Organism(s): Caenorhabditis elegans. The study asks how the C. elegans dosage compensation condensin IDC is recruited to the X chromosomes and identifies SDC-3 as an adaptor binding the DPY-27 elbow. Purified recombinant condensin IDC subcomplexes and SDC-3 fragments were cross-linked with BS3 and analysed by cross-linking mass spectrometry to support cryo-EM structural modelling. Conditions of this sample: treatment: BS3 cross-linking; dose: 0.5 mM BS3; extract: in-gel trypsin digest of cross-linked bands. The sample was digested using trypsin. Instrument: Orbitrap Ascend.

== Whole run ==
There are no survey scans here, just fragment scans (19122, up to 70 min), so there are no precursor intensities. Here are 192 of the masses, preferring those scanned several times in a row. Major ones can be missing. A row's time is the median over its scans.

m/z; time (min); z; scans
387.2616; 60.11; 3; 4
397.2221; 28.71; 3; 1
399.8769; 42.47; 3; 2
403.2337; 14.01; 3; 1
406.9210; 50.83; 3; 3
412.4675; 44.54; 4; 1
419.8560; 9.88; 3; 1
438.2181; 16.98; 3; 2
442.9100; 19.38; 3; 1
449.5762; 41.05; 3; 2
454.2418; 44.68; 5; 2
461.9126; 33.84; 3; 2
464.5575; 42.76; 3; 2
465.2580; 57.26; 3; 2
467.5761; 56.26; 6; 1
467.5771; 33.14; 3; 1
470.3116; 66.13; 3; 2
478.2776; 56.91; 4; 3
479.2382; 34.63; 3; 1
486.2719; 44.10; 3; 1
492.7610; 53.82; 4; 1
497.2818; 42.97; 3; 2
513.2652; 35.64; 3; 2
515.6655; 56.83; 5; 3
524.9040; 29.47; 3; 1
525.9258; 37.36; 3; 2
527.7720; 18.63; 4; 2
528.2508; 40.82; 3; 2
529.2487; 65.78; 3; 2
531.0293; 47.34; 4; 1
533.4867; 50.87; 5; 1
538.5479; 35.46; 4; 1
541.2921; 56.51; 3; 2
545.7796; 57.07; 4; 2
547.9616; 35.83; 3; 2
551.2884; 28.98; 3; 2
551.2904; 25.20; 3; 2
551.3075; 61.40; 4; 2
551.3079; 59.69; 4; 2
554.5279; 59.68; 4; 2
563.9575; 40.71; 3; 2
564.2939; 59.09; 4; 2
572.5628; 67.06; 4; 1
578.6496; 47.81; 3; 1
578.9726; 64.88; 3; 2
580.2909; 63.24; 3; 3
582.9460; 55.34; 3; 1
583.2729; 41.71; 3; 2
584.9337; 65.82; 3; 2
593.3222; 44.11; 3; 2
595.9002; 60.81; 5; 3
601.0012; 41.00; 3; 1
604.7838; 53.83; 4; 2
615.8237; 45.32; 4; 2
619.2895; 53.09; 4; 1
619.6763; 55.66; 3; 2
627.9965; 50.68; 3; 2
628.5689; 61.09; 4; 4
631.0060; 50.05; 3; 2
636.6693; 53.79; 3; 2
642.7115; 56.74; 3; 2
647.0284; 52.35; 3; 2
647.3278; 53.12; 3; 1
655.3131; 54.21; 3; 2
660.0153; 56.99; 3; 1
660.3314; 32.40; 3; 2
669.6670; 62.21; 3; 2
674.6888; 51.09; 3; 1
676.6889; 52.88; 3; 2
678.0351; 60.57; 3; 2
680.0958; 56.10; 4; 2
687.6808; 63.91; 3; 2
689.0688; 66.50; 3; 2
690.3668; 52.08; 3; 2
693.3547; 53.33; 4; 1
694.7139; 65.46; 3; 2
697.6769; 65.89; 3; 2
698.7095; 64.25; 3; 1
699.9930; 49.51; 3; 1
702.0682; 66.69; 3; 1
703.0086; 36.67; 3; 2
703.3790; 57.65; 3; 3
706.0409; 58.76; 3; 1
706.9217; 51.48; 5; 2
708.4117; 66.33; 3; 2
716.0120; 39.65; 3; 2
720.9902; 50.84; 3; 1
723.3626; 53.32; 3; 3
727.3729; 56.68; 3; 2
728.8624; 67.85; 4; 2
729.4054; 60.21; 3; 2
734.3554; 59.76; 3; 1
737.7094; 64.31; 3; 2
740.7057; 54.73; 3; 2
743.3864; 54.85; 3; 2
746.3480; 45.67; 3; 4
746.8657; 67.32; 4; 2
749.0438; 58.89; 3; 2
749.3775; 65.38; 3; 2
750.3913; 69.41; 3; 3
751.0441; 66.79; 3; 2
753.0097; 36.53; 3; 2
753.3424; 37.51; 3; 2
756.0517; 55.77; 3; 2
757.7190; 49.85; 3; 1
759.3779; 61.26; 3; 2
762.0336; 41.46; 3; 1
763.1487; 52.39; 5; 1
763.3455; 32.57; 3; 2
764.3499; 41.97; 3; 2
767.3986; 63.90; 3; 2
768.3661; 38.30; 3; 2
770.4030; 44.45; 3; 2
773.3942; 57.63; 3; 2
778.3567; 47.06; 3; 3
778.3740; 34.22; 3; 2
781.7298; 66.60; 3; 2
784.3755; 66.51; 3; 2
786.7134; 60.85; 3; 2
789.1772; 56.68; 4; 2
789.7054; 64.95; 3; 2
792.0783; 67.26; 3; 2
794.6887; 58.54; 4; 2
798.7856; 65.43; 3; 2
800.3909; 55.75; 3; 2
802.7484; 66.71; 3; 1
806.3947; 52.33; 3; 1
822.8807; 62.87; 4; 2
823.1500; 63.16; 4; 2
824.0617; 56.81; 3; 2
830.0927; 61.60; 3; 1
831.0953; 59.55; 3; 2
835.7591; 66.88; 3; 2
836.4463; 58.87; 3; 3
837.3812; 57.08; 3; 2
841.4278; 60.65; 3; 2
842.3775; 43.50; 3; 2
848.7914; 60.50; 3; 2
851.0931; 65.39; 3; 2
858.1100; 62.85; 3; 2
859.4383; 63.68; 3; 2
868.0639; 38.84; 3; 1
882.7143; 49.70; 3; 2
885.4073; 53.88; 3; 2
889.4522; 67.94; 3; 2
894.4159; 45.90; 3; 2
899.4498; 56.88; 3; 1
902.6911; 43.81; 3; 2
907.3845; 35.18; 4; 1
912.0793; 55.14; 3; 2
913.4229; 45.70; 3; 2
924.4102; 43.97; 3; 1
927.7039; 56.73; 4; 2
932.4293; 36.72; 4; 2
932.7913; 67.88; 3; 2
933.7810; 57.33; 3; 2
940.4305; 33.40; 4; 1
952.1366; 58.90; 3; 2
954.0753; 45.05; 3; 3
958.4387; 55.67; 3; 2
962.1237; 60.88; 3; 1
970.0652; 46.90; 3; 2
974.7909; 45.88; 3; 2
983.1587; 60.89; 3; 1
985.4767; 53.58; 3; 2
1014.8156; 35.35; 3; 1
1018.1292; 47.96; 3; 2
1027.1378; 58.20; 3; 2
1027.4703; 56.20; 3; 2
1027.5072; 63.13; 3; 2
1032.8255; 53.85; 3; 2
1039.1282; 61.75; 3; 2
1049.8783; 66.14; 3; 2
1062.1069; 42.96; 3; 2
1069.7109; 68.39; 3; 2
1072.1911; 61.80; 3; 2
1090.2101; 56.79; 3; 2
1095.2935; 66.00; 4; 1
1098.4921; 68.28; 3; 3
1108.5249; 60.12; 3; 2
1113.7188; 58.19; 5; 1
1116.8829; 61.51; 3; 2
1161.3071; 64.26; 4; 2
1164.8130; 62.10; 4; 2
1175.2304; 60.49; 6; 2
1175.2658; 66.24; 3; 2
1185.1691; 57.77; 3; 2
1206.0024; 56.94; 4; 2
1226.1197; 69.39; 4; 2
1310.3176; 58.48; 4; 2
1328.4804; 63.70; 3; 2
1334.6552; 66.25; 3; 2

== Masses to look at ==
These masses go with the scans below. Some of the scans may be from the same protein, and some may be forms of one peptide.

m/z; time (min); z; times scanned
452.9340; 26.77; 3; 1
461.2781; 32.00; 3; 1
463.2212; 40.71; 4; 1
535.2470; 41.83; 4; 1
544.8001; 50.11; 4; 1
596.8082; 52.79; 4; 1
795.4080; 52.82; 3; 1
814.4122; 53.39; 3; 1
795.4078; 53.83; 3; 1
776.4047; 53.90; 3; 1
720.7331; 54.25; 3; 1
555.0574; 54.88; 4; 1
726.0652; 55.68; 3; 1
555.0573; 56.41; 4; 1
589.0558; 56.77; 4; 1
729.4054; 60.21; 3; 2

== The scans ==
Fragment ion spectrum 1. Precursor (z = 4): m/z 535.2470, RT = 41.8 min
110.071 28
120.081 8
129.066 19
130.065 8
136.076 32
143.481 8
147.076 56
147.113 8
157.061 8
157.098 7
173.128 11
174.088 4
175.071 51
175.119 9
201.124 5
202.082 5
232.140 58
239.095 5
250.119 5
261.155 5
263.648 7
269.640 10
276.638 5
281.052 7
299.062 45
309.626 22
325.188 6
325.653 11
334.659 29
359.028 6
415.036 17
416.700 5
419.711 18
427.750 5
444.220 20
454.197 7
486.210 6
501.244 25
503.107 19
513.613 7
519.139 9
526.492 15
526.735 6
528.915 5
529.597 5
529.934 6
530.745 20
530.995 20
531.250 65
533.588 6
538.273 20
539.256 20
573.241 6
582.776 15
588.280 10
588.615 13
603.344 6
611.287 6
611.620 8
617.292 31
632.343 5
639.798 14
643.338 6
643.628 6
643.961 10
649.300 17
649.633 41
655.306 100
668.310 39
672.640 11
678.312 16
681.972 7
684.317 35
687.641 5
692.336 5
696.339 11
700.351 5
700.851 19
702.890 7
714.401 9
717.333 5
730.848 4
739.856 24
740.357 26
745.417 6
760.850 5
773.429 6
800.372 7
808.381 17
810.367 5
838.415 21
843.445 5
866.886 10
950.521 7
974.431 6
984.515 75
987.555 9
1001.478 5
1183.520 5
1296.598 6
Ranked matches: {"SSNSFHSLNYYGIHSPDGR": "99%"}
Identified fragments:
175.119  y1
232.140  y2
174.088  y3++
444.220  y4
531.250  y5
668.310  y6
334.659  y6++
838.415  y8
419.711  y8++
1001.478  y9
501.244  y9++
582.776  y10++
639.798  y11++
696.339  y12++
739.856  y13++
808.381  y14++
539.256  y14+++
588.280  y15+++
617.292  y16+++
655.306  y17+++
684.317  y18+++
175.071  b2
974.431  b9
325.653  y6-H2O++
730.848  y13-H2O++
157.061  b2-H2O
147.076  a2
530.745  precursor-H2O++++
530.995  precursor-NH3++++
173.128  internal SL-CO
201.124  internal SL
202.082  internal SN
486.210  internal NSFH
110.071  immonium H
120.081  immonium F
136.076  immonium Y
588.615  y15+++ M+1
740.357  y13++ M+1

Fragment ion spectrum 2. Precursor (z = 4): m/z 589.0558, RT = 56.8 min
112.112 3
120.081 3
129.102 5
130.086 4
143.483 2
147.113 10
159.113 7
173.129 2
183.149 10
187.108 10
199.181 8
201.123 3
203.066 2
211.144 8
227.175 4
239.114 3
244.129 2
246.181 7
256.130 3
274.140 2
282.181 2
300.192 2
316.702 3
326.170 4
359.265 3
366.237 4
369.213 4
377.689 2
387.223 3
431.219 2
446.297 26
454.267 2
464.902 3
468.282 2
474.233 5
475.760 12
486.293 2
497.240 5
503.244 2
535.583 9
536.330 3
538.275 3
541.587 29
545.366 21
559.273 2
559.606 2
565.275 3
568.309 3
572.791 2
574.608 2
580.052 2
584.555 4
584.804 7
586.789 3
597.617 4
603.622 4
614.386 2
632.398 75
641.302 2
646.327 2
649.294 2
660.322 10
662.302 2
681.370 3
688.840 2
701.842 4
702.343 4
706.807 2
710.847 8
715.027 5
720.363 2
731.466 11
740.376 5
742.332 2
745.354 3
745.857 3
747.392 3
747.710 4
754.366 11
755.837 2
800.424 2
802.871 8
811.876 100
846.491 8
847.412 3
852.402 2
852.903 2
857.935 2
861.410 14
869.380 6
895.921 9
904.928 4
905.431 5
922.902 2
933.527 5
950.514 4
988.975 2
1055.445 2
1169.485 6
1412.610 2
Ranked matches: {"(+26.02)-IADKNADDRFFTSDVSVSLVK": "85%"}
Identified fragments:
147.113  y1
246.181  y2
359.265  y3
446.297  y4
545.366  y5
632.398  y6
316.702  y6++
731.466  y7
366.237  y7++
846.491  y8
933.527  y9
800.424  y14++
857.935  y15++
715.027  y19+++
211.144  b2
326.170  b3
454.267  b4
568.309  b5
754.366  b7
377.689  b7++
586.789  b10++
660.322  b11++
710.847  b12++
474.233  b12+++
503.244  b13+++
811.876  b14++
541.587  b14+++
861.410  b15++
574.608  b15+++
904.928  b16++
603.622  b16+++
129.102  y1-H2O
130.086  y1-NH3
614.386  y6-H2O
701.842  b12-H2O++
745.354  b13-H2O++
745.857  b13-NH3++
802.871  b14-H2O++
852.402  b15-H2O++
852.903  b15-NH3++
895.921  b16-H2O++
988.975  b18-H2O++
112.112  a1
183.149  a2
584.555  precursor-H2O++++
584.804  precursor-NH3++++
159.113  internal VS-CO
173.129  internal SL-CO
187.108  internal VS
201.123  internal SL
203.066  internal SD
244.129  internal DK
256.130  internal SVS-H2O
274.140  internal SVS
282.181  internal VSL-H2O
300.192  internal VSL
387.223  internal SVSL
120.081  immonium F
702.343  b12-H2O++ M+1
905.431  b16++ M+1

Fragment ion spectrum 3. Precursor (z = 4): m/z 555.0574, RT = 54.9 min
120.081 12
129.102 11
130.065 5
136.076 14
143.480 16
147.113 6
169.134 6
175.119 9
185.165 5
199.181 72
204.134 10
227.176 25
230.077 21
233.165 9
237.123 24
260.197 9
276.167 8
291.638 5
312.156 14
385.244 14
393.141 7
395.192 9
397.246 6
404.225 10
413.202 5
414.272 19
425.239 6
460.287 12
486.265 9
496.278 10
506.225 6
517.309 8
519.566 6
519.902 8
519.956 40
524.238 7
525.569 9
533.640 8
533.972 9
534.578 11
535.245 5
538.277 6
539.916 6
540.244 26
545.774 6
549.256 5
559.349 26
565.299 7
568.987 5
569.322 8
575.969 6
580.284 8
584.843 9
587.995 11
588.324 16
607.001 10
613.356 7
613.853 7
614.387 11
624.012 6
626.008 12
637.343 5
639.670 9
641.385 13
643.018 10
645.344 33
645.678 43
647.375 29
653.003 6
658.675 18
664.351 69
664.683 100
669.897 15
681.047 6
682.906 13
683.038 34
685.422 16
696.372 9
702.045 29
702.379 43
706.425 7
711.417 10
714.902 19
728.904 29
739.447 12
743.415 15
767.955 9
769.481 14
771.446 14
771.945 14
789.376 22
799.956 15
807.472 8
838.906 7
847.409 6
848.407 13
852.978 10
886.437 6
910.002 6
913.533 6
Ranked matches: {"ILD(+57.02)NYLM(+15.99)LEVKDRPVIGR": "50%", "ILDNYLM(+15.99)LEVK(+57.02)DRPVIGR": "10%", "(+57.02)-ILDNYLM(+15.99)LEVKDRPVIGR": "5%"}
Identified fragments for the leading candidate:
175.119  y1
584.843  y10++
641.385  y11++
714.902  y12++
771.446  y13++
852.978  y14++
568.987  y14+++
910.002  y15++
607.001  y15+++
664.351  y16+++
702.045  y17+++
227.176  b2
682.906  y12-CH4SO++
739.447  y13-CH4SO++
199.181  a2
136.076  immonium Y
569.322  y14+++ M+1
664.683  y16+++ M+1
702.379  y17+++ M+1
771.945  y13++ M+1

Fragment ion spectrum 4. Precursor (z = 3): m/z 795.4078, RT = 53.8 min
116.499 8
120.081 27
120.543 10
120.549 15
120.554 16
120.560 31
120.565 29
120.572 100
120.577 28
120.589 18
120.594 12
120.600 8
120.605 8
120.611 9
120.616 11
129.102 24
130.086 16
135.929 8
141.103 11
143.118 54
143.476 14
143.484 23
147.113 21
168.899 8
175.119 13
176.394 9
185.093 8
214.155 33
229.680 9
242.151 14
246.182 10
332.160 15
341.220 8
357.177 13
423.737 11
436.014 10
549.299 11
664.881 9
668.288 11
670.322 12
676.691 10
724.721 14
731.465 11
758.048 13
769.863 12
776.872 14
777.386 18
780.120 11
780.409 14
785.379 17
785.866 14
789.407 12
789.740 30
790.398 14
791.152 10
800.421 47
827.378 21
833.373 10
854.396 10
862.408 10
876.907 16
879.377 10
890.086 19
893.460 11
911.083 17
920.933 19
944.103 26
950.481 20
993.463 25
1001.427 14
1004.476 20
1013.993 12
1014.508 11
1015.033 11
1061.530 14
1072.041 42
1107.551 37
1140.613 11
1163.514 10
Relative to scan 2, the neutral mass is about 31.01 Da heavier. Recurring here: that scan's y1, y2, y7 and y14++. Shifted by that mass, divided by the ion's charge: scan 2's b2 to 242.151, b3 to 357.177, b7 to 785.379, b14++ to 827.378, b15++ to 876.907.
Ranked matches: {"(+57.02)-IADKNADDRFFTSDVSVSLVK": "80%"}
Identified fragments:
147.113  y1
246.182  y2
731.465  y7
800.421  y14++
893.460  y16++
950.481  y17++
1014.508  y18++
1072.041  y19++
1107.551  y20++
242.151  b2
357.177  b3
785.379  b7
769.863  b13++
827.378  b14++
876.907  b15++
129.102  y1-H2O
130.086  y1-NH3
1004.476  b18-H2O++
143.118  a1
214.155  a2
789.407  precursor-H2O+++
789.740  precursor-NH3+++
120.081  immonium F

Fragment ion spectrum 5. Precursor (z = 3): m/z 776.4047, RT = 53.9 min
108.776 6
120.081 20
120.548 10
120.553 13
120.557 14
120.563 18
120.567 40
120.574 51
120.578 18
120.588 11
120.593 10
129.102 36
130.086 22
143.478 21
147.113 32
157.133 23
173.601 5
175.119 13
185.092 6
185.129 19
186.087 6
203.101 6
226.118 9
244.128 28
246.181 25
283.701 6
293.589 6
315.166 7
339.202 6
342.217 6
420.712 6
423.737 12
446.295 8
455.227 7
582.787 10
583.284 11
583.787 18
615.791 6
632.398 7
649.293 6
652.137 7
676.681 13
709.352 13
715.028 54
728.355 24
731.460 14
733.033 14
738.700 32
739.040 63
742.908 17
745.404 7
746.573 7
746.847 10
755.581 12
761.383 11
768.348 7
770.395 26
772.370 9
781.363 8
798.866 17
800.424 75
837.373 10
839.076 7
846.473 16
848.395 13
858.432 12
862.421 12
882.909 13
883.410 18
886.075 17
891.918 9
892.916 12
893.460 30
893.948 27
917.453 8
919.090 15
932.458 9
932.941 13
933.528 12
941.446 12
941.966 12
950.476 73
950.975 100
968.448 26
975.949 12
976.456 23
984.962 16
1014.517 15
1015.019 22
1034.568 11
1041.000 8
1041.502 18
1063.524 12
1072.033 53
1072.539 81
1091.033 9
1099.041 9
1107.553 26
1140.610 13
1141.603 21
Relative to scan 2, this peptide measures about 26.00 Da lighter. Recurring here: that scan's y1, y2, y4, y6, y7, y9, y14++ and y19+++. Moved by the same mass, divided by the ion's charge: that scan's b7 to 728.355, b14++ to 798.866, b15++ to 848.395, b16++ to 891.918.
Ranked matches: {"IADKNADDRFFTSDVSVSLVK": "90%"}
Identified fragments:
147.113  y1
246.181  y2
446.295  y4
632.398  y6
731.460  y7
933.528  y9
1034.568  y10
742.908  y13++
800.424  y14++
893.460  y16++
950.476  y17++
1014.517  y18++
676.681  y18+++
1072.033  y19++
715.028  y19+++
1107.553  y20++
738.700  y20+++
185.129  b2
728.355  b7
798.866  b14++
848.395  b15++
891.918  b16++
941.446  b17++
984.962  b18++
1041.502  b19++
1091.033  b20++
129.102  y1-H2O
130.086  y1-NH3
941.966  y17-NH3++
1063.524  y19-NH3++
1099.041  y20-NH3++
882.909  b16-H2O++
883.410  b16-NH3++
932.458  b17-H2O++
932.941  b17-NH3++
975.949  b18-H2O++
976.456  b18-NH3++
157.133  a2
770.395  precursor-H2O+++
186.087  internal NA
244.128  internal DK
315.166  internal ADK
120.081  immonium F
739.040  y20+++ M+1
950.975  y17++ M+1
1015.019  y18++ M+1
1072.539  y19++ M+1

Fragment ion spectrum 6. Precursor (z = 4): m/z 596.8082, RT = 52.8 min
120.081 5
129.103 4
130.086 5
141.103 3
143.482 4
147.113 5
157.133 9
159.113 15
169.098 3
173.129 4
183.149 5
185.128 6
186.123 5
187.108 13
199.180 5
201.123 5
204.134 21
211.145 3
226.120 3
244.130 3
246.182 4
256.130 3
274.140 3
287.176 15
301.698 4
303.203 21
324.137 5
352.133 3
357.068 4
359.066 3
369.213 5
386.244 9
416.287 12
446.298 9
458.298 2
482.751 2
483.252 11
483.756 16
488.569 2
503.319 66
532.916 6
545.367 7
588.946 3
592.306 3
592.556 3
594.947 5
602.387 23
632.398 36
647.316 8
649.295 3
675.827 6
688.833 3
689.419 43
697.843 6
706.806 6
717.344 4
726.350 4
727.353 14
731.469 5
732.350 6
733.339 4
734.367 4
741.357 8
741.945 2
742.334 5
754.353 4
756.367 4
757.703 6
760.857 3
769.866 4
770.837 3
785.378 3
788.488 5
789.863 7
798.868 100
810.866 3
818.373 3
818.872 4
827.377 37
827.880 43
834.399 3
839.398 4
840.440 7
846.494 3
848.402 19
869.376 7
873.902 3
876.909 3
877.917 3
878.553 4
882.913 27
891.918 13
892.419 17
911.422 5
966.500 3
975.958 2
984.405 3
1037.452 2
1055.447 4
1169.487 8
Ranked matches: no peptide assigned

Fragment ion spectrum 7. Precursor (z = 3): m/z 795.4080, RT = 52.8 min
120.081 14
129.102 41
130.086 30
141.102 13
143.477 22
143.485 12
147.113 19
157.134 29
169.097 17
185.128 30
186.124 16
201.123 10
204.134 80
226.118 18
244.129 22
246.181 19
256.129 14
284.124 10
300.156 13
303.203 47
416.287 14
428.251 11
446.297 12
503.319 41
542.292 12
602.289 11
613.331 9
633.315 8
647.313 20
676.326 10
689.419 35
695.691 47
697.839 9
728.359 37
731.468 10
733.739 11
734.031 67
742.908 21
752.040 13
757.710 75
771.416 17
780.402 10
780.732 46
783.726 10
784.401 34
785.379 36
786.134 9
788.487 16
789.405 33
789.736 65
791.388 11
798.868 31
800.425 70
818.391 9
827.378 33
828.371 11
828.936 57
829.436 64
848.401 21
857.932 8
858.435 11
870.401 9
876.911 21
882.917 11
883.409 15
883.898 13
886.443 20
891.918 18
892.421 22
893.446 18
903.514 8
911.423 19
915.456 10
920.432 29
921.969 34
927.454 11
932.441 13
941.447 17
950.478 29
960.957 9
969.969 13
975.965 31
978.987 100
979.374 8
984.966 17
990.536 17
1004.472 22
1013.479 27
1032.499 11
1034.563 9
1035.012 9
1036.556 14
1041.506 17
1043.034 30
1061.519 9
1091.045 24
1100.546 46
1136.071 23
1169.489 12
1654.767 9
Ranked matches: no peptide assigned

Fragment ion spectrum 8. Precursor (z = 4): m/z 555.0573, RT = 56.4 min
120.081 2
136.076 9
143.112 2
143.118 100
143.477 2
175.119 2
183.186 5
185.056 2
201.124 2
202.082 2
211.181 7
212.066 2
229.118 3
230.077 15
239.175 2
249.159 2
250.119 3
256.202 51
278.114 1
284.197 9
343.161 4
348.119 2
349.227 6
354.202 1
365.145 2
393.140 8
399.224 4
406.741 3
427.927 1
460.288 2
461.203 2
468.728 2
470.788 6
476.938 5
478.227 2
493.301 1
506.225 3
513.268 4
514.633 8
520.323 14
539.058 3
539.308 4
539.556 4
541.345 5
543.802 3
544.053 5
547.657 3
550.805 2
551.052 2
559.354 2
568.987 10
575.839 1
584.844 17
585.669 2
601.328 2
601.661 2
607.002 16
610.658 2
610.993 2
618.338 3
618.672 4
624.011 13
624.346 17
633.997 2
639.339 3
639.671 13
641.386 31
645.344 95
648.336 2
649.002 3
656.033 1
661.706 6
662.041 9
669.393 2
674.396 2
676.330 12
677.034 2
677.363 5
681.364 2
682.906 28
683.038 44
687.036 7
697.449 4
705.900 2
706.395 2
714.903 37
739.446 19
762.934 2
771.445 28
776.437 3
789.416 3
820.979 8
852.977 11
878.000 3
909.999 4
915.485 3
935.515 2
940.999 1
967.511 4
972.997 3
Ranked matches: {"(+57.02)-ILDNYLM(+15.99)LEVKDRPVIGR": "75%"}
Identified fragments:
175.119  y1
541.345  y5
697.449  y6
349.227  y6++
406.741  y7++
470.788  y8++
520.323  y9++
584.844  y10++
641.386  y11++
427.927  y11+++
714.903  y12++
476.938  y12+++
771.445  y13++
514.633  y13+++
852.977  y14++
568.987  y14+++
909.999  y15++
607.002  y15+++
967.511  y16++
645.344  y16+++
683.038  y17+++
284.197  b2
399.224  b3
513.268  b4
676.330  b5
789.416  b6
575.839  y10-H2O++
682.906  y12-CH4SO++
705.900  y12-H2O++
706.395  y12-NH3++
739.446  y13-CH4SO++
762.934  y13-NH3++
820.979  y14-CH4SO++
878.000  y15-CH4SO++
935.515  y16-CH4SO++
143.118  a1
256.202  a2
648.336  a5
539.058  precursor-CH4SO++++
550.805  precursor-NH3++++
201.124  internal LD-CO
202.082  internal DN-CO
229.118  internal LD
230.077  internal DN
250.119  internal NY-CO
278.114  internal NY
343.161  internal LDN
393.140  internal DNY
506.225  internal LDNY
136.076  immonium Y
539.308  precursor-CH4SO++++ M+1
539.556  precursor-CH4SO++++ M+2
551.052  precursor-NH3++++ M+1

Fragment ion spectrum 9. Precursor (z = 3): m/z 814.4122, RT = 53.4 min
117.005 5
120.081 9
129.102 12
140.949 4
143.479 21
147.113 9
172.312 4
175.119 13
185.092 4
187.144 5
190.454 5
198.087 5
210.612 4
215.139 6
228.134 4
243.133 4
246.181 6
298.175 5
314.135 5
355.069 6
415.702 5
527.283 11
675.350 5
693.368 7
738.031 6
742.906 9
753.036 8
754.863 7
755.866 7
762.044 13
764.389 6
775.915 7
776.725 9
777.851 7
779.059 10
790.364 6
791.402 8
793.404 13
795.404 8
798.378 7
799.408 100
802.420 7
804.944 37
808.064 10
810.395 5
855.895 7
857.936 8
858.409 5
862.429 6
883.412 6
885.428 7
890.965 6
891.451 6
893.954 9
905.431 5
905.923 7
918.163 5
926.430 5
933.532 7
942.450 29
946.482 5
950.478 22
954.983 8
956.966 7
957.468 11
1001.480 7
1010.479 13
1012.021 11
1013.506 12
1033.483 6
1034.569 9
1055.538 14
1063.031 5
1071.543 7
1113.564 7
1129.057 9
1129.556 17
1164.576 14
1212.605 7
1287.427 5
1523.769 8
Compared with scan 5, this peptide measures about 114.02 Da heavier. The peaks in common include that scan's y1, y2, y9, y10, y13++ and y17++. Moved by the same mass, divided by the ion's charge: scan 5's b14++ to 855.895, y18++ to 1071.543, y19++ to 1129.057, y19+++ to 753.036, y20++ to 1164.576.
Ranked matches: {"IADK(+114.03)NADDRFFTSDVSVSLVK": "80%"}
Identified fragments:
147.113  y1
246.181  y2
933.532  y9
1034.569  y10
742.906  y13++
857.936  y15++
950.478  y17++
1071.543  y18++
1129.057  y19++
753.036  y19+++
1164.576  y20++
776.725  y20+++
754.863  b12++
798.378  b13++
855.895  b14++
905.431  b15++
129.102  y1-H2O
215.139  y4-NH3++
791.402  y14-H2O++
1063.031  y18-NH3++
1033.483  b18-NH3++
120.081  immonium F
1129.556  y19++ M+1

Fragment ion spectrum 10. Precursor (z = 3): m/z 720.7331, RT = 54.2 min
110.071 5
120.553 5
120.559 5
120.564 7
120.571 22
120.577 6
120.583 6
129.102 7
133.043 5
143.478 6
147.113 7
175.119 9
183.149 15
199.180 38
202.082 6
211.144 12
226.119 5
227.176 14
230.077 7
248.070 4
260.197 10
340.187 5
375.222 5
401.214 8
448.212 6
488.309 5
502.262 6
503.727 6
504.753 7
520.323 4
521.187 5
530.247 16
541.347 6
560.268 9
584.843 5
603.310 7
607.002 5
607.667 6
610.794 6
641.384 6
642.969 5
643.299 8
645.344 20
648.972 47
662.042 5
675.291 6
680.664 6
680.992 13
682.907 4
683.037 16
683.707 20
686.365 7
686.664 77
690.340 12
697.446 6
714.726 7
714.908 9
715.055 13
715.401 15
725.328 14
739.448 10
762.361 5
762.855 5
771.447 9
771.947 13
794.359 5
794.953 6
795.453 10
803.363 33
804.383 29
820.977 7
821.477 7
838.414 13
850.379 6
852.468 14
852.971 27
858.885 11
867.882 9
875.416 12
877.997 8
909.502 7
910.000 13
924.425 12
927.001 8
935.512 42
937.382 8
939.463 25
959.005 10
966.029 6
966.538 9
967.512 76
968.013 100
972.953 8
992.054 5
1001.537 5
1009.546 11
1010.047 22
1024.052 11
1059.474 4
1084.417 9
Ranked matches: {"ILDNYLM(+15.99)LEVKDRPVIGR": "99%"}
Identified fragments:
175.119  y1
541.347  y5
697.446  y6
520.323  y9++
584.843  y10++
641.384  y11++
714.908  y12++
771.447  y13++
852.971  y14++
910.000  y15++
607.002  y15+++
967.512  y16++
645.344  y16+++
1024.052  y17++
683.037  y17+++
227.176  b2
795.453  y7-NH3
682.907  y12-CH4SO++
739.448  y13-CH4SO++
820.977  y14-CH4SO++
877.997  y15-CH4SO++
935.512  y16-CH4SO++
959.005  y16-NH3++
992.054  y17-CH4SO++
199.180  a2
714.726  precursor-H2O+++
715.055  precursor-NH3+++
771.947  y13++ M+1
821.477  y14-CH4SO++ M+1
968.013  y16++ M+1

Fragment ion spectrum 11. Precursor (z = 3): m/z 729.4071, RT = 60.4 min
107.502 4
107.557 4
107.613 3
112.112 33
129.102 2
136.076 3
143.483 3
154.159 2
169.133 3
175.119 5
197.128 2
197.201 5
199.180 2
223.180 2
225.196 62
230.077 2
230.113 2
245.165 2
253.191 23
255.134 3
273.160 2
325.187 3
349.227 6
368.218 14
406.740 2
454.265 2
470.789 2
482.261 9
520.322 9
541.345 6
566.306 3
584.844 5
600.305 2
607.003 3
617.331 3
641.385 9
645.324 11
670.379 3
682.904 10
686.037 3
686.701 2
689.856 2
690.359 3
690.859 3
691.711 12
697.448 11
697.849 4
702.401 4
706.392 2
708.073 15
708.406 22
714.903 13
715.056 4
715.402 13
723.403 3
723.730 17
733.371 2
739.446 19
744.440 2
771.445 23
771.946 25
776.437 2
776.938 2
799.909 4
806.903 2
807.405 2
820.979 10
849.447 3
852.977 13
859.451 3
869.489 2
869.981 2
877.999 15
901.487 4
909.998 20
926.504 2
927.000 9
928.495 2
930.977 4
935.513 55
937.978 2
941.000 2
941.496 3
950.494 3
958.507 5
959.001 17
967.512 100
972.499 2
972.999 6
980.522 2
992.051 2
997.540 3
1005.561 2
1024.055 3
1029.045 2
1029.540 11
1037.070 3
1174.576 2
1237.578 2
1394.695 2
Against scan 10, the neutral mass is about 26.02 Da heavier. The peaks in common include scan 10's y11++, y12++, y13++, y14++, y15++, y15+++, y16++ and y17++. Shifted by that mass: that scan's b2 to 253.191.
Ranked matches: {"(+26.02)-ILDNYLM(+15.99)LEVKDRPVIGR": "85%"}
Identified fragments:
175.119  y1
541.345  y5
697.448  y6
349.227  y6++
406.740  y7++
470.789  y8++
520.322  y9++
584.844  y10++
641.385  y11++
714.903  y12++
771.445  y13++
852.977  y14++
909.998  y15++
607.003  y15+++
967.512  y16++
1024.055  y17++
253.191  b2
368.218  b3
482.261  b4
645.324  b5
682.904  y12-CH4SO++
706.392  y12-NH3++
739.446  y13-CH4SO++
820.979  y14-CH4SO++
877.999  y15-CH4SO++
901.487  y15-NH3++
935.513  y16-CH4SO++
958.507  y16-H2O++
959.001  y16-NH3++
992.051  y17-CH4SO++
997.540  b17-H2O++
112.112  a1
225.196  a2
454.265  a4
617.331  a5
708.073  precursor-CH4SO+++
723.403  precursor-H2O+++
723.730  precursor-NH3+++
169.133  internal PV-CO
197.128  internal PV
230.077  internal DN
136.076  immonium Y
708.406  precursor-CH4SO+++ M+1
715.402  y12++ M+1
771.946  y13++ M+1

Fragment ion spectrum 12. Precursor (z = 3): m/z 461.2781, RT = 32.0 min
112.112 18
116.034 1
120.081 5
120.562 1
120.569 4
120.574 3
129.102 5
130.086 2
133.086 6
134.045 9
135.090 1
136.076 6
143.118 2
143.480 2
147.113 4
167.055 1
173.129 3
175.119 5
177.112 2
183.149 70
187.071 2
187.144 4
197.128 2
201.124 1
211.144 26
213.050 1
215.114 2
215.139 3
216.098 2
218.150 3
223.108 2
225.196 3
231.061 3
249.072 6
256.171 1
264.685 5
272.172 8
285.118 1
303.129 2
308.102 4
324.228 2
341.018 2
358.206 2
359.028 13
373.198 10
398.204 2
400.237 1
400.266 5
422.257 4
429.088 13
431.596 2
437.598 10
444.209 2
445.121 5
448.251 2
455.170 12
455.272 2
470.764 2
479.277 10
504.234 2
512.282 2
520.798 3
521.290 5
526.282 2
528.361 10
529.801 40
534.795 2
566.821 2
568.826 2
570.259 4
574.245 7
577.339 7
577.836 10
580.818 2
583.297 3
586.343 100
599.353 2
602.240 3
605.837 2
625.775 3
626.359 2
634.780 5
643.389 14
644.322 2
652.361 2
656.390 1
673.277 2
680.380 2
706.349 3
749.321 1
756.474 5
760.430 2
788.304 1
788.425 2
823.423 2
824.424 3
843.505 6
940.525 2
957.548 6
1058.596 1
Ranked matches: {"(+26.02)-ALLTNSLDKKPR": "80%"}
Identified fragments:
175.119  y1
272.172  y2
400.266  y3
528.361  y4
264.685  y4++
643.389  y5
756.474  y6
843.505  y7
422.257  y7++
957.548  y8
479.277  y8++
1058.596  y9
529.801  y9++
586.343  y10++
211.144  b2
324.228  b3
256.171  y4-NH3++
940.525  y8-NH3
470.764  y8-NH3++
520.798  y9-H2O++
521.290  y9-NH3++
577.339  y10-H2O++
577.836  y10-NH3++
183.149  a2
455.272  precursor-H2O+++
173.129  internal SL-CO
187.144  internal LT-CO
197.128  internal LT-H2O
201.124  internal SL
215.139  internal LT
216.098  internal TN
285.118  internal TNS-H2O
303.129  internal TNS

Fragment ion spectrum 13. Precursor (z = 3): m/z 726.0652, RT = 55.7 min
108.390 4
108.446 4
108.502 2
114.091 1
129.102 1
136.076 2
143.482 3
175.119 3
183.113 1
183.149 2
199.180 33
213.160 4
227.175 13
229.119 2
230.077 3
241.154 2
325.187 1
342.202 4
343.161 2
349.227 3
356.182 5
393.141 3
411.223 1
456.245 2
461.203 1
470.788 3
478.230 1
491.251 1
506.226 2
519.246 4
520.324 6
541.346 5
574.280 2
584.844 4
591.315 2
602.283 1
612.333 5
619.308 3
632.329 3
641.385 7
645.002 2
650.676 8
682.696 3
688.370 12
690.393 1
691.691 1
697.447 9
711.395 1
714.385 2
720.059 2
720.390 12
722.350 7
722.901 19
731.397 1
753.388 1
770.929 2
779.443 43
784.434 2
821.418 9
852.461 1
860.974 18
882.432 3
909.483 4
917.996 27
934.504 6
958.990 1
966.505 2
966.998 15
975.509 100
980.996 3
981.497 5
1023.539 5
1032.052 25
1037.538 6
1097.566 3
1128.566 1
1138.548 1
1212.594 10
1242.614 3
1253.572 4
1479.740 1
Against scan 10, the neutral mass is about 16.00 Da heavier. Recurring here: scan 10's b2, y1, y5, y6, y9++, y10++ and y11++. Moved by the same mass, divided by the ion's charge: that scan's y12++ to 722.901, y13++ to 779.443, y14++ to 860.974, y15++ to 917.996, y15+++ to 612.333.
Ranked matches: {"ILDNYLM(+31.99)LEVKDRPVIGR": "90%"}
Identified fragments:
175.119  y1
541.346  y5
697.447  y6
349.227  y6++
470.788  y8++
520.324  y9++
584.844  y10++
641.385  y11++
722.901  y12++
779.443  y13++
860.974  y14++
917.996  y15++
612.333  y15+++
975.509  y16++
650.676  y16+++
1032.052  y17++
688.370  y17+++
227.175  b2
342.202  b3
456.245  b4
619.308  b5
1479.740  b12
770.929  y13-NH3++
852.461  y14-NH3++
909.483  y15-NH3++
966.505  y16-H2O++
966.998  y16-NH3++
1023.539  y17-NH3++
602.283  b5-NH3
714.385  b6-H2O
199.180  a2
591.315  a5
720.059  precursor-H2O+++
720.390  precursor-NH3+++
213.160  internal VI
229.119  internal LD
230.077  internal DN
343.161  internal LDN
393.141  internal DNY
506.226  internal LDNY
519.246  internal LM(+31.99)LE
136.076  immonium Y

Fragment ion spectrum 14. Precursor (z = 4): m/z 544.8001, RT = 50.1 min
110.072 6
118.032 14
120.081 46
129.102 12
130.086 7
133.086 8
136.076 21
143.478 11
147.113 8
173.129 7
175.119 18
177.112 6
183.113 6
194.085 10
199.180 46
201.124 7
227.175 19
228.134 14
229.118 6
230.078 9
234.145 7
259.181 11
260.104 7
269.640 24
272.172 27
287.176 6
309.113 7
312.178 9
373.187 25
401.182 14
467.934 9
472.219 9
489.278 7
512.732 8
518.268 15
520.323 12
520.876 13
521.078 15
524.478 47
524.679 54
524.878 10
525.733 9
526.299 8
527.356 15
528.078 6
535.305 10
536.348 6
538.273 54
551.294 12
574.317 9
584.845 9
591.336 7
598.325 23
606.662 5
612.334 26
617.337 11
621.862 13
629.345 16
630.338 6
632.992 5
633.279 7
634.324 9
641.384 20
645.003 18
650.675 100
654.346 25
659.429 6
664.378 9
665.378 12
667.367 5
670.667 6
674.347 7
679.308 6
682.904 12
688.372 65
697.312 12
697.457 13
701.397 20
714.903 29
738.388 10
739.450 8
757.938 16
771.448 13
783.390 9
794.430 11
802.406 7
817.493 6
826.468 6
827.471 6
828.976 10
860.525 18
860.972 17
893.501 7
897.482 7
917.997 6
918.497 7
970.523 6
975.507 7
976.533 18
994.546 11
The same neutral mass as scan 13, in a different charge state, but 6 min earlier. Shared peaks include that scan's y10++, y11++, y14++, y15++, y15+++, y16++, y16+++ and y17+++.
Ranked matches: {"ILDNYLM(+31.99)LEVKDRPVIGR": "85%"}
Identified fragments:
175.119  y1
520.323  y9++
584.845  y10++
641.384  y11++
860.972  y14++
574.317  y14+++
917.997  y15++
612.334  y15+++
975.507  y16++
650.675  y16+++
688.372  y17+++
227.175  b2
674.347  b11-NH3++
199.180  a2
136.076  immonium Y
918.497  y15++ M+1

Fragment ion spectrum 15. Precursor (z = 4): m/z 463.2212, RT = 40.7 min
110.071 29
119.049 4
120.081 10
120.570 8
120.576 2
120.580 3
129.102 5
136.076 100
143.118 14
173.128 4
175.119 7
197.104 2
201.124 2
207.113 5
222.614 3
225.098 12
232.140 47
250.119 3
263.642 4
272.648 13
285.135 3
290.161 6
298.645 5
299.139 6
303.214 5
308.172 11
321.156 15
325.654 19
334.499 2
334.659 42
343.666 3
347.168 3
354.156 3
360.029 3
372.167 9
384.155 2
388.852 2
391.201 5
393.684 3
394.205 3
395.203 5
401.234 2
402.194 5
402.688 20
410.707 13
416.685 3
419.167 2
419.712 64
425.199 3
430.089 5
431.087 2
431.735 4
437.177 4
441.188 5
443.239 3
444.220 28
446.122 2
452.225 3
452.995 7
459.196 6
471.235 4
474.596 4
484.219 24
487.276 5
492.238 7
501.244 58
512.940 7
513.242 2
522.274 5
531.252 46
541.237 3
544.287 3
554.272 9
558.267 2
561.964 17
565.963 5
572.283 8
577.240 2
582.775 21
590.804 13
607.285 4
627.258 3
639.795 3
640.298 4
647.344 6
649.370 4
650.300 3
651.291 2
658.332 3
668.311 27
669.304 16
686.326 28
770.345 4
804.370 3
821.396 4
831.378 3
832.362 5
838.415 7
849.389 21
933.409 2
Compared with scan 1, the neutral mass is about 288.10 Da lighter. Recurring here: scan 1's y5, y6, y6++, y8, y8++, y9++, y10++ and y11++. Moved by the same mass: scan 1's b9 to 686.326 (b6 here).
Ranked matches: {"SFHSLNYYGIHSPDGR": "99%"}
Identified fragments:
175.119  y1
232.140  y2
347.168  y3
444.220  y4
222.614  y4++
531.252  y5
668.311  y6
334.659  y6++
391.201  y7++
838.415  y8
419.712  y8++
501.244  y9++
334.499  y9+++
582.775  y10++
388.852  y10+++
639.795  y11++
372.167  b3
459.196  b4
572.283  b5
686.326  b6
343.666  b6++
849.389  b7
425.199  b7++
513.242  y5-H2O
650.300  y6-H2O
325.654  y6-H2O++
821.396  y8-NH3
410.707  y8-H2O++
492.238  y9-H2O++
354.156  b3-H2O
441.188  b4-H2O
554.272  b5-H2O
669.304  b6-NH3
831.378  b7-H2O
832.362  b7-NH3
416.685  b7-NH3++
207.113  a2
544.287  a5
658.332  a6
173.128  internal SL-CO
197.104  internal HS-CO
201.124  internal SL
225.098  internal HS
285.135  internal FH
308.172  internal GIH
384.155  internal YYG
395.203  internal GIHS
437.177  internal HSPD
452.225  internal HSLN
471.235  internal YGIH
110.071  immonium H
120.081  immonium F
136.076  immonium Y

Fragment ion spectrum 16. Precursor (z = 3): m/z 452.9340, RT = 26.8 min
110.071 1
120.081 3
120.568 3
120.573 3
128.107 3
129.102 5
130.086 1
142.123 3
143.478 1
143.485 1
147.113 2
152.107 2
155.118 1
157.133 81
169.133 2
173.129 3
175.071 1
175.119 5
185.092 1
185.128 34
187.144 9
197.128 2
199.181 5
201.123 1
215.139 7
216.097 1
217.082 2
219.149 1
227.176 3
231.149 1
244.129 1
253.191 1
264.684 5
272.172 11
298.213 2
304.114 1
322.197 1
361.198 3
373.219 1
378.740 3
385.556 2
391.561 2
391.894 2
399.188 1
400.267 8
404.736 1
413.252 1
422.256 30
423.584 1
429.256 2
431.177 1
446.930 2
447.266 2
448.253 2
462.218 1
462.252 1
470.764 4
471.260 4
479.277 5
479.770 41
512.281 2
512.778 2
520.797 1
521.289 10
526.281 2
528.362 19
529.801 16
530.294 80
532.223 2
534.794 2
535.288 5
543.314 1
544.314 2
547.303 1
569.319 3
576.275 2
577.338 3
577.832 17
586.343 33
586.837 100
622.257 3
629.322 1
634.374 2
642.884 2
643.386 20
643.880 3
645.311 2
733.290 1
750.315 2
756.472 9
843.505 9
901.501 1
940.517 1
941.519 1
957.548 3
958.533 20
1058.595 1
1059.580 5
Ranked matches: {"ALLTN(+0.98)SLDKKPR": "98%"}
Identified fragments:
175.119  y1
272.172  y2
400.267  y3
528.362  y4
264.684  y4++
643.386  y5
322.197  y5++
756.472  y6
378.740  y6++
843.505  y7
422.256  y7++
958.533  y8
479.770  y8++
1059.580  y9
530.294  y9++
586.837  y10++
391.561  y10+++
429.256  y11+++
185.128  b2
298.213  b3
543.314  b10++
413.252  y7-H2O++
470.764  y8-H2O++
471.260  y8-NH3++
521.289  y9-H2O++
577.832  y10-H2O++
634.374  y11-H2O++
157.133  a2
446.930  precursor-H2O+++
173.129  internal SL-CO
187.144  internal LT-CO
197.128  internal LT-H2O
199.181  internal LL-CO
201.123  internal SL
215.139  internal LT
217.082  internal TN(+0.98)
227.176  internal LL
244.129  internal DK
304.114  internal TN(+0.98)S
431.177  internal N(+0.98)SLD
447.266  precursor-H2O+++ M+1

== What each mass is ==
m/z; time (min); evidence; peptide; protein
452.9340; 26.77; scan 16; ALLTN(+0.98)SLDKKPR; dpy-26
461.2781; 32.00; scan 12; (+26.02)-ALLTNSLDKKPR (uncertain); dpy-26, if the peptide is right
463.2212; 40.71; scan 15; SFHSLNYYGIHSPDGR; dpy-26
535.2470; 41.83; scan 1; SSNSFHSLNYYGIHSPDGR; dpy-26
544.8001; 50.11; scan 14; ILDNYLM(+31.99)LEVKDRPVIGR; dpy-26
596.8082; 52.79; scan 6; unassigned; -
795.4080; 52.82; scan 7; unassigned; -
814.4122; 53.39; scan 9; IADK(+114.03)NADDRFFTSDVSVSLVK (uncertain); dpy-26, if the peptide is right
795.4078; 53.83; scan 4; (+57.02)-IADKNADDRFFTSDVSVSLVK (uncertain); dpy-26, if the peptide is right
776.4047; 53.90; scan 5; IADKNADDRFFTSDVSVSLVK; dpy-26
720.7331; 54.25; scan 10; ILDNYLM(+15.99)LEVKDRPVIGR; dpy-26
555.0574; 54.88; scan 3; ILD(+57.02)NYLM(+15.99)LEVKDRPVIGR (uncertain); dpy-26, if the peptide is right
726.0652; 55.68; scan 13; ILDNYLM(+31.99)LEVKDRPVIGR; dpy-26
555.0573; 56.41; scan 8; (+57.02)-ILDNYLM(+15.99)LEVKDRPVIGR (uncertain); dpy-26, if the peptide is right
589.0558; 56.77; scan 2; (+26.02)-IADKNADDRFFTSDVSVSLVK; dpy-26
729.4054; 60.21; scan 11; (+26.02)-ILDNYLM(+15.99)LEVKDRPVIGR; dpy-26

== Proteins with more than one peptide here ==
- Scans 1, 2, 5, 10, 11, 13, 14, 15 and 16: 5 peptides of Condensin complex subunit dpy-26 (dpy-26, G5EGE9). These scans cover residues 279-297, 305-325 and 329-358 of its 1263 residues. Scans 3, 4, 8, 9 and 12 may belong here too.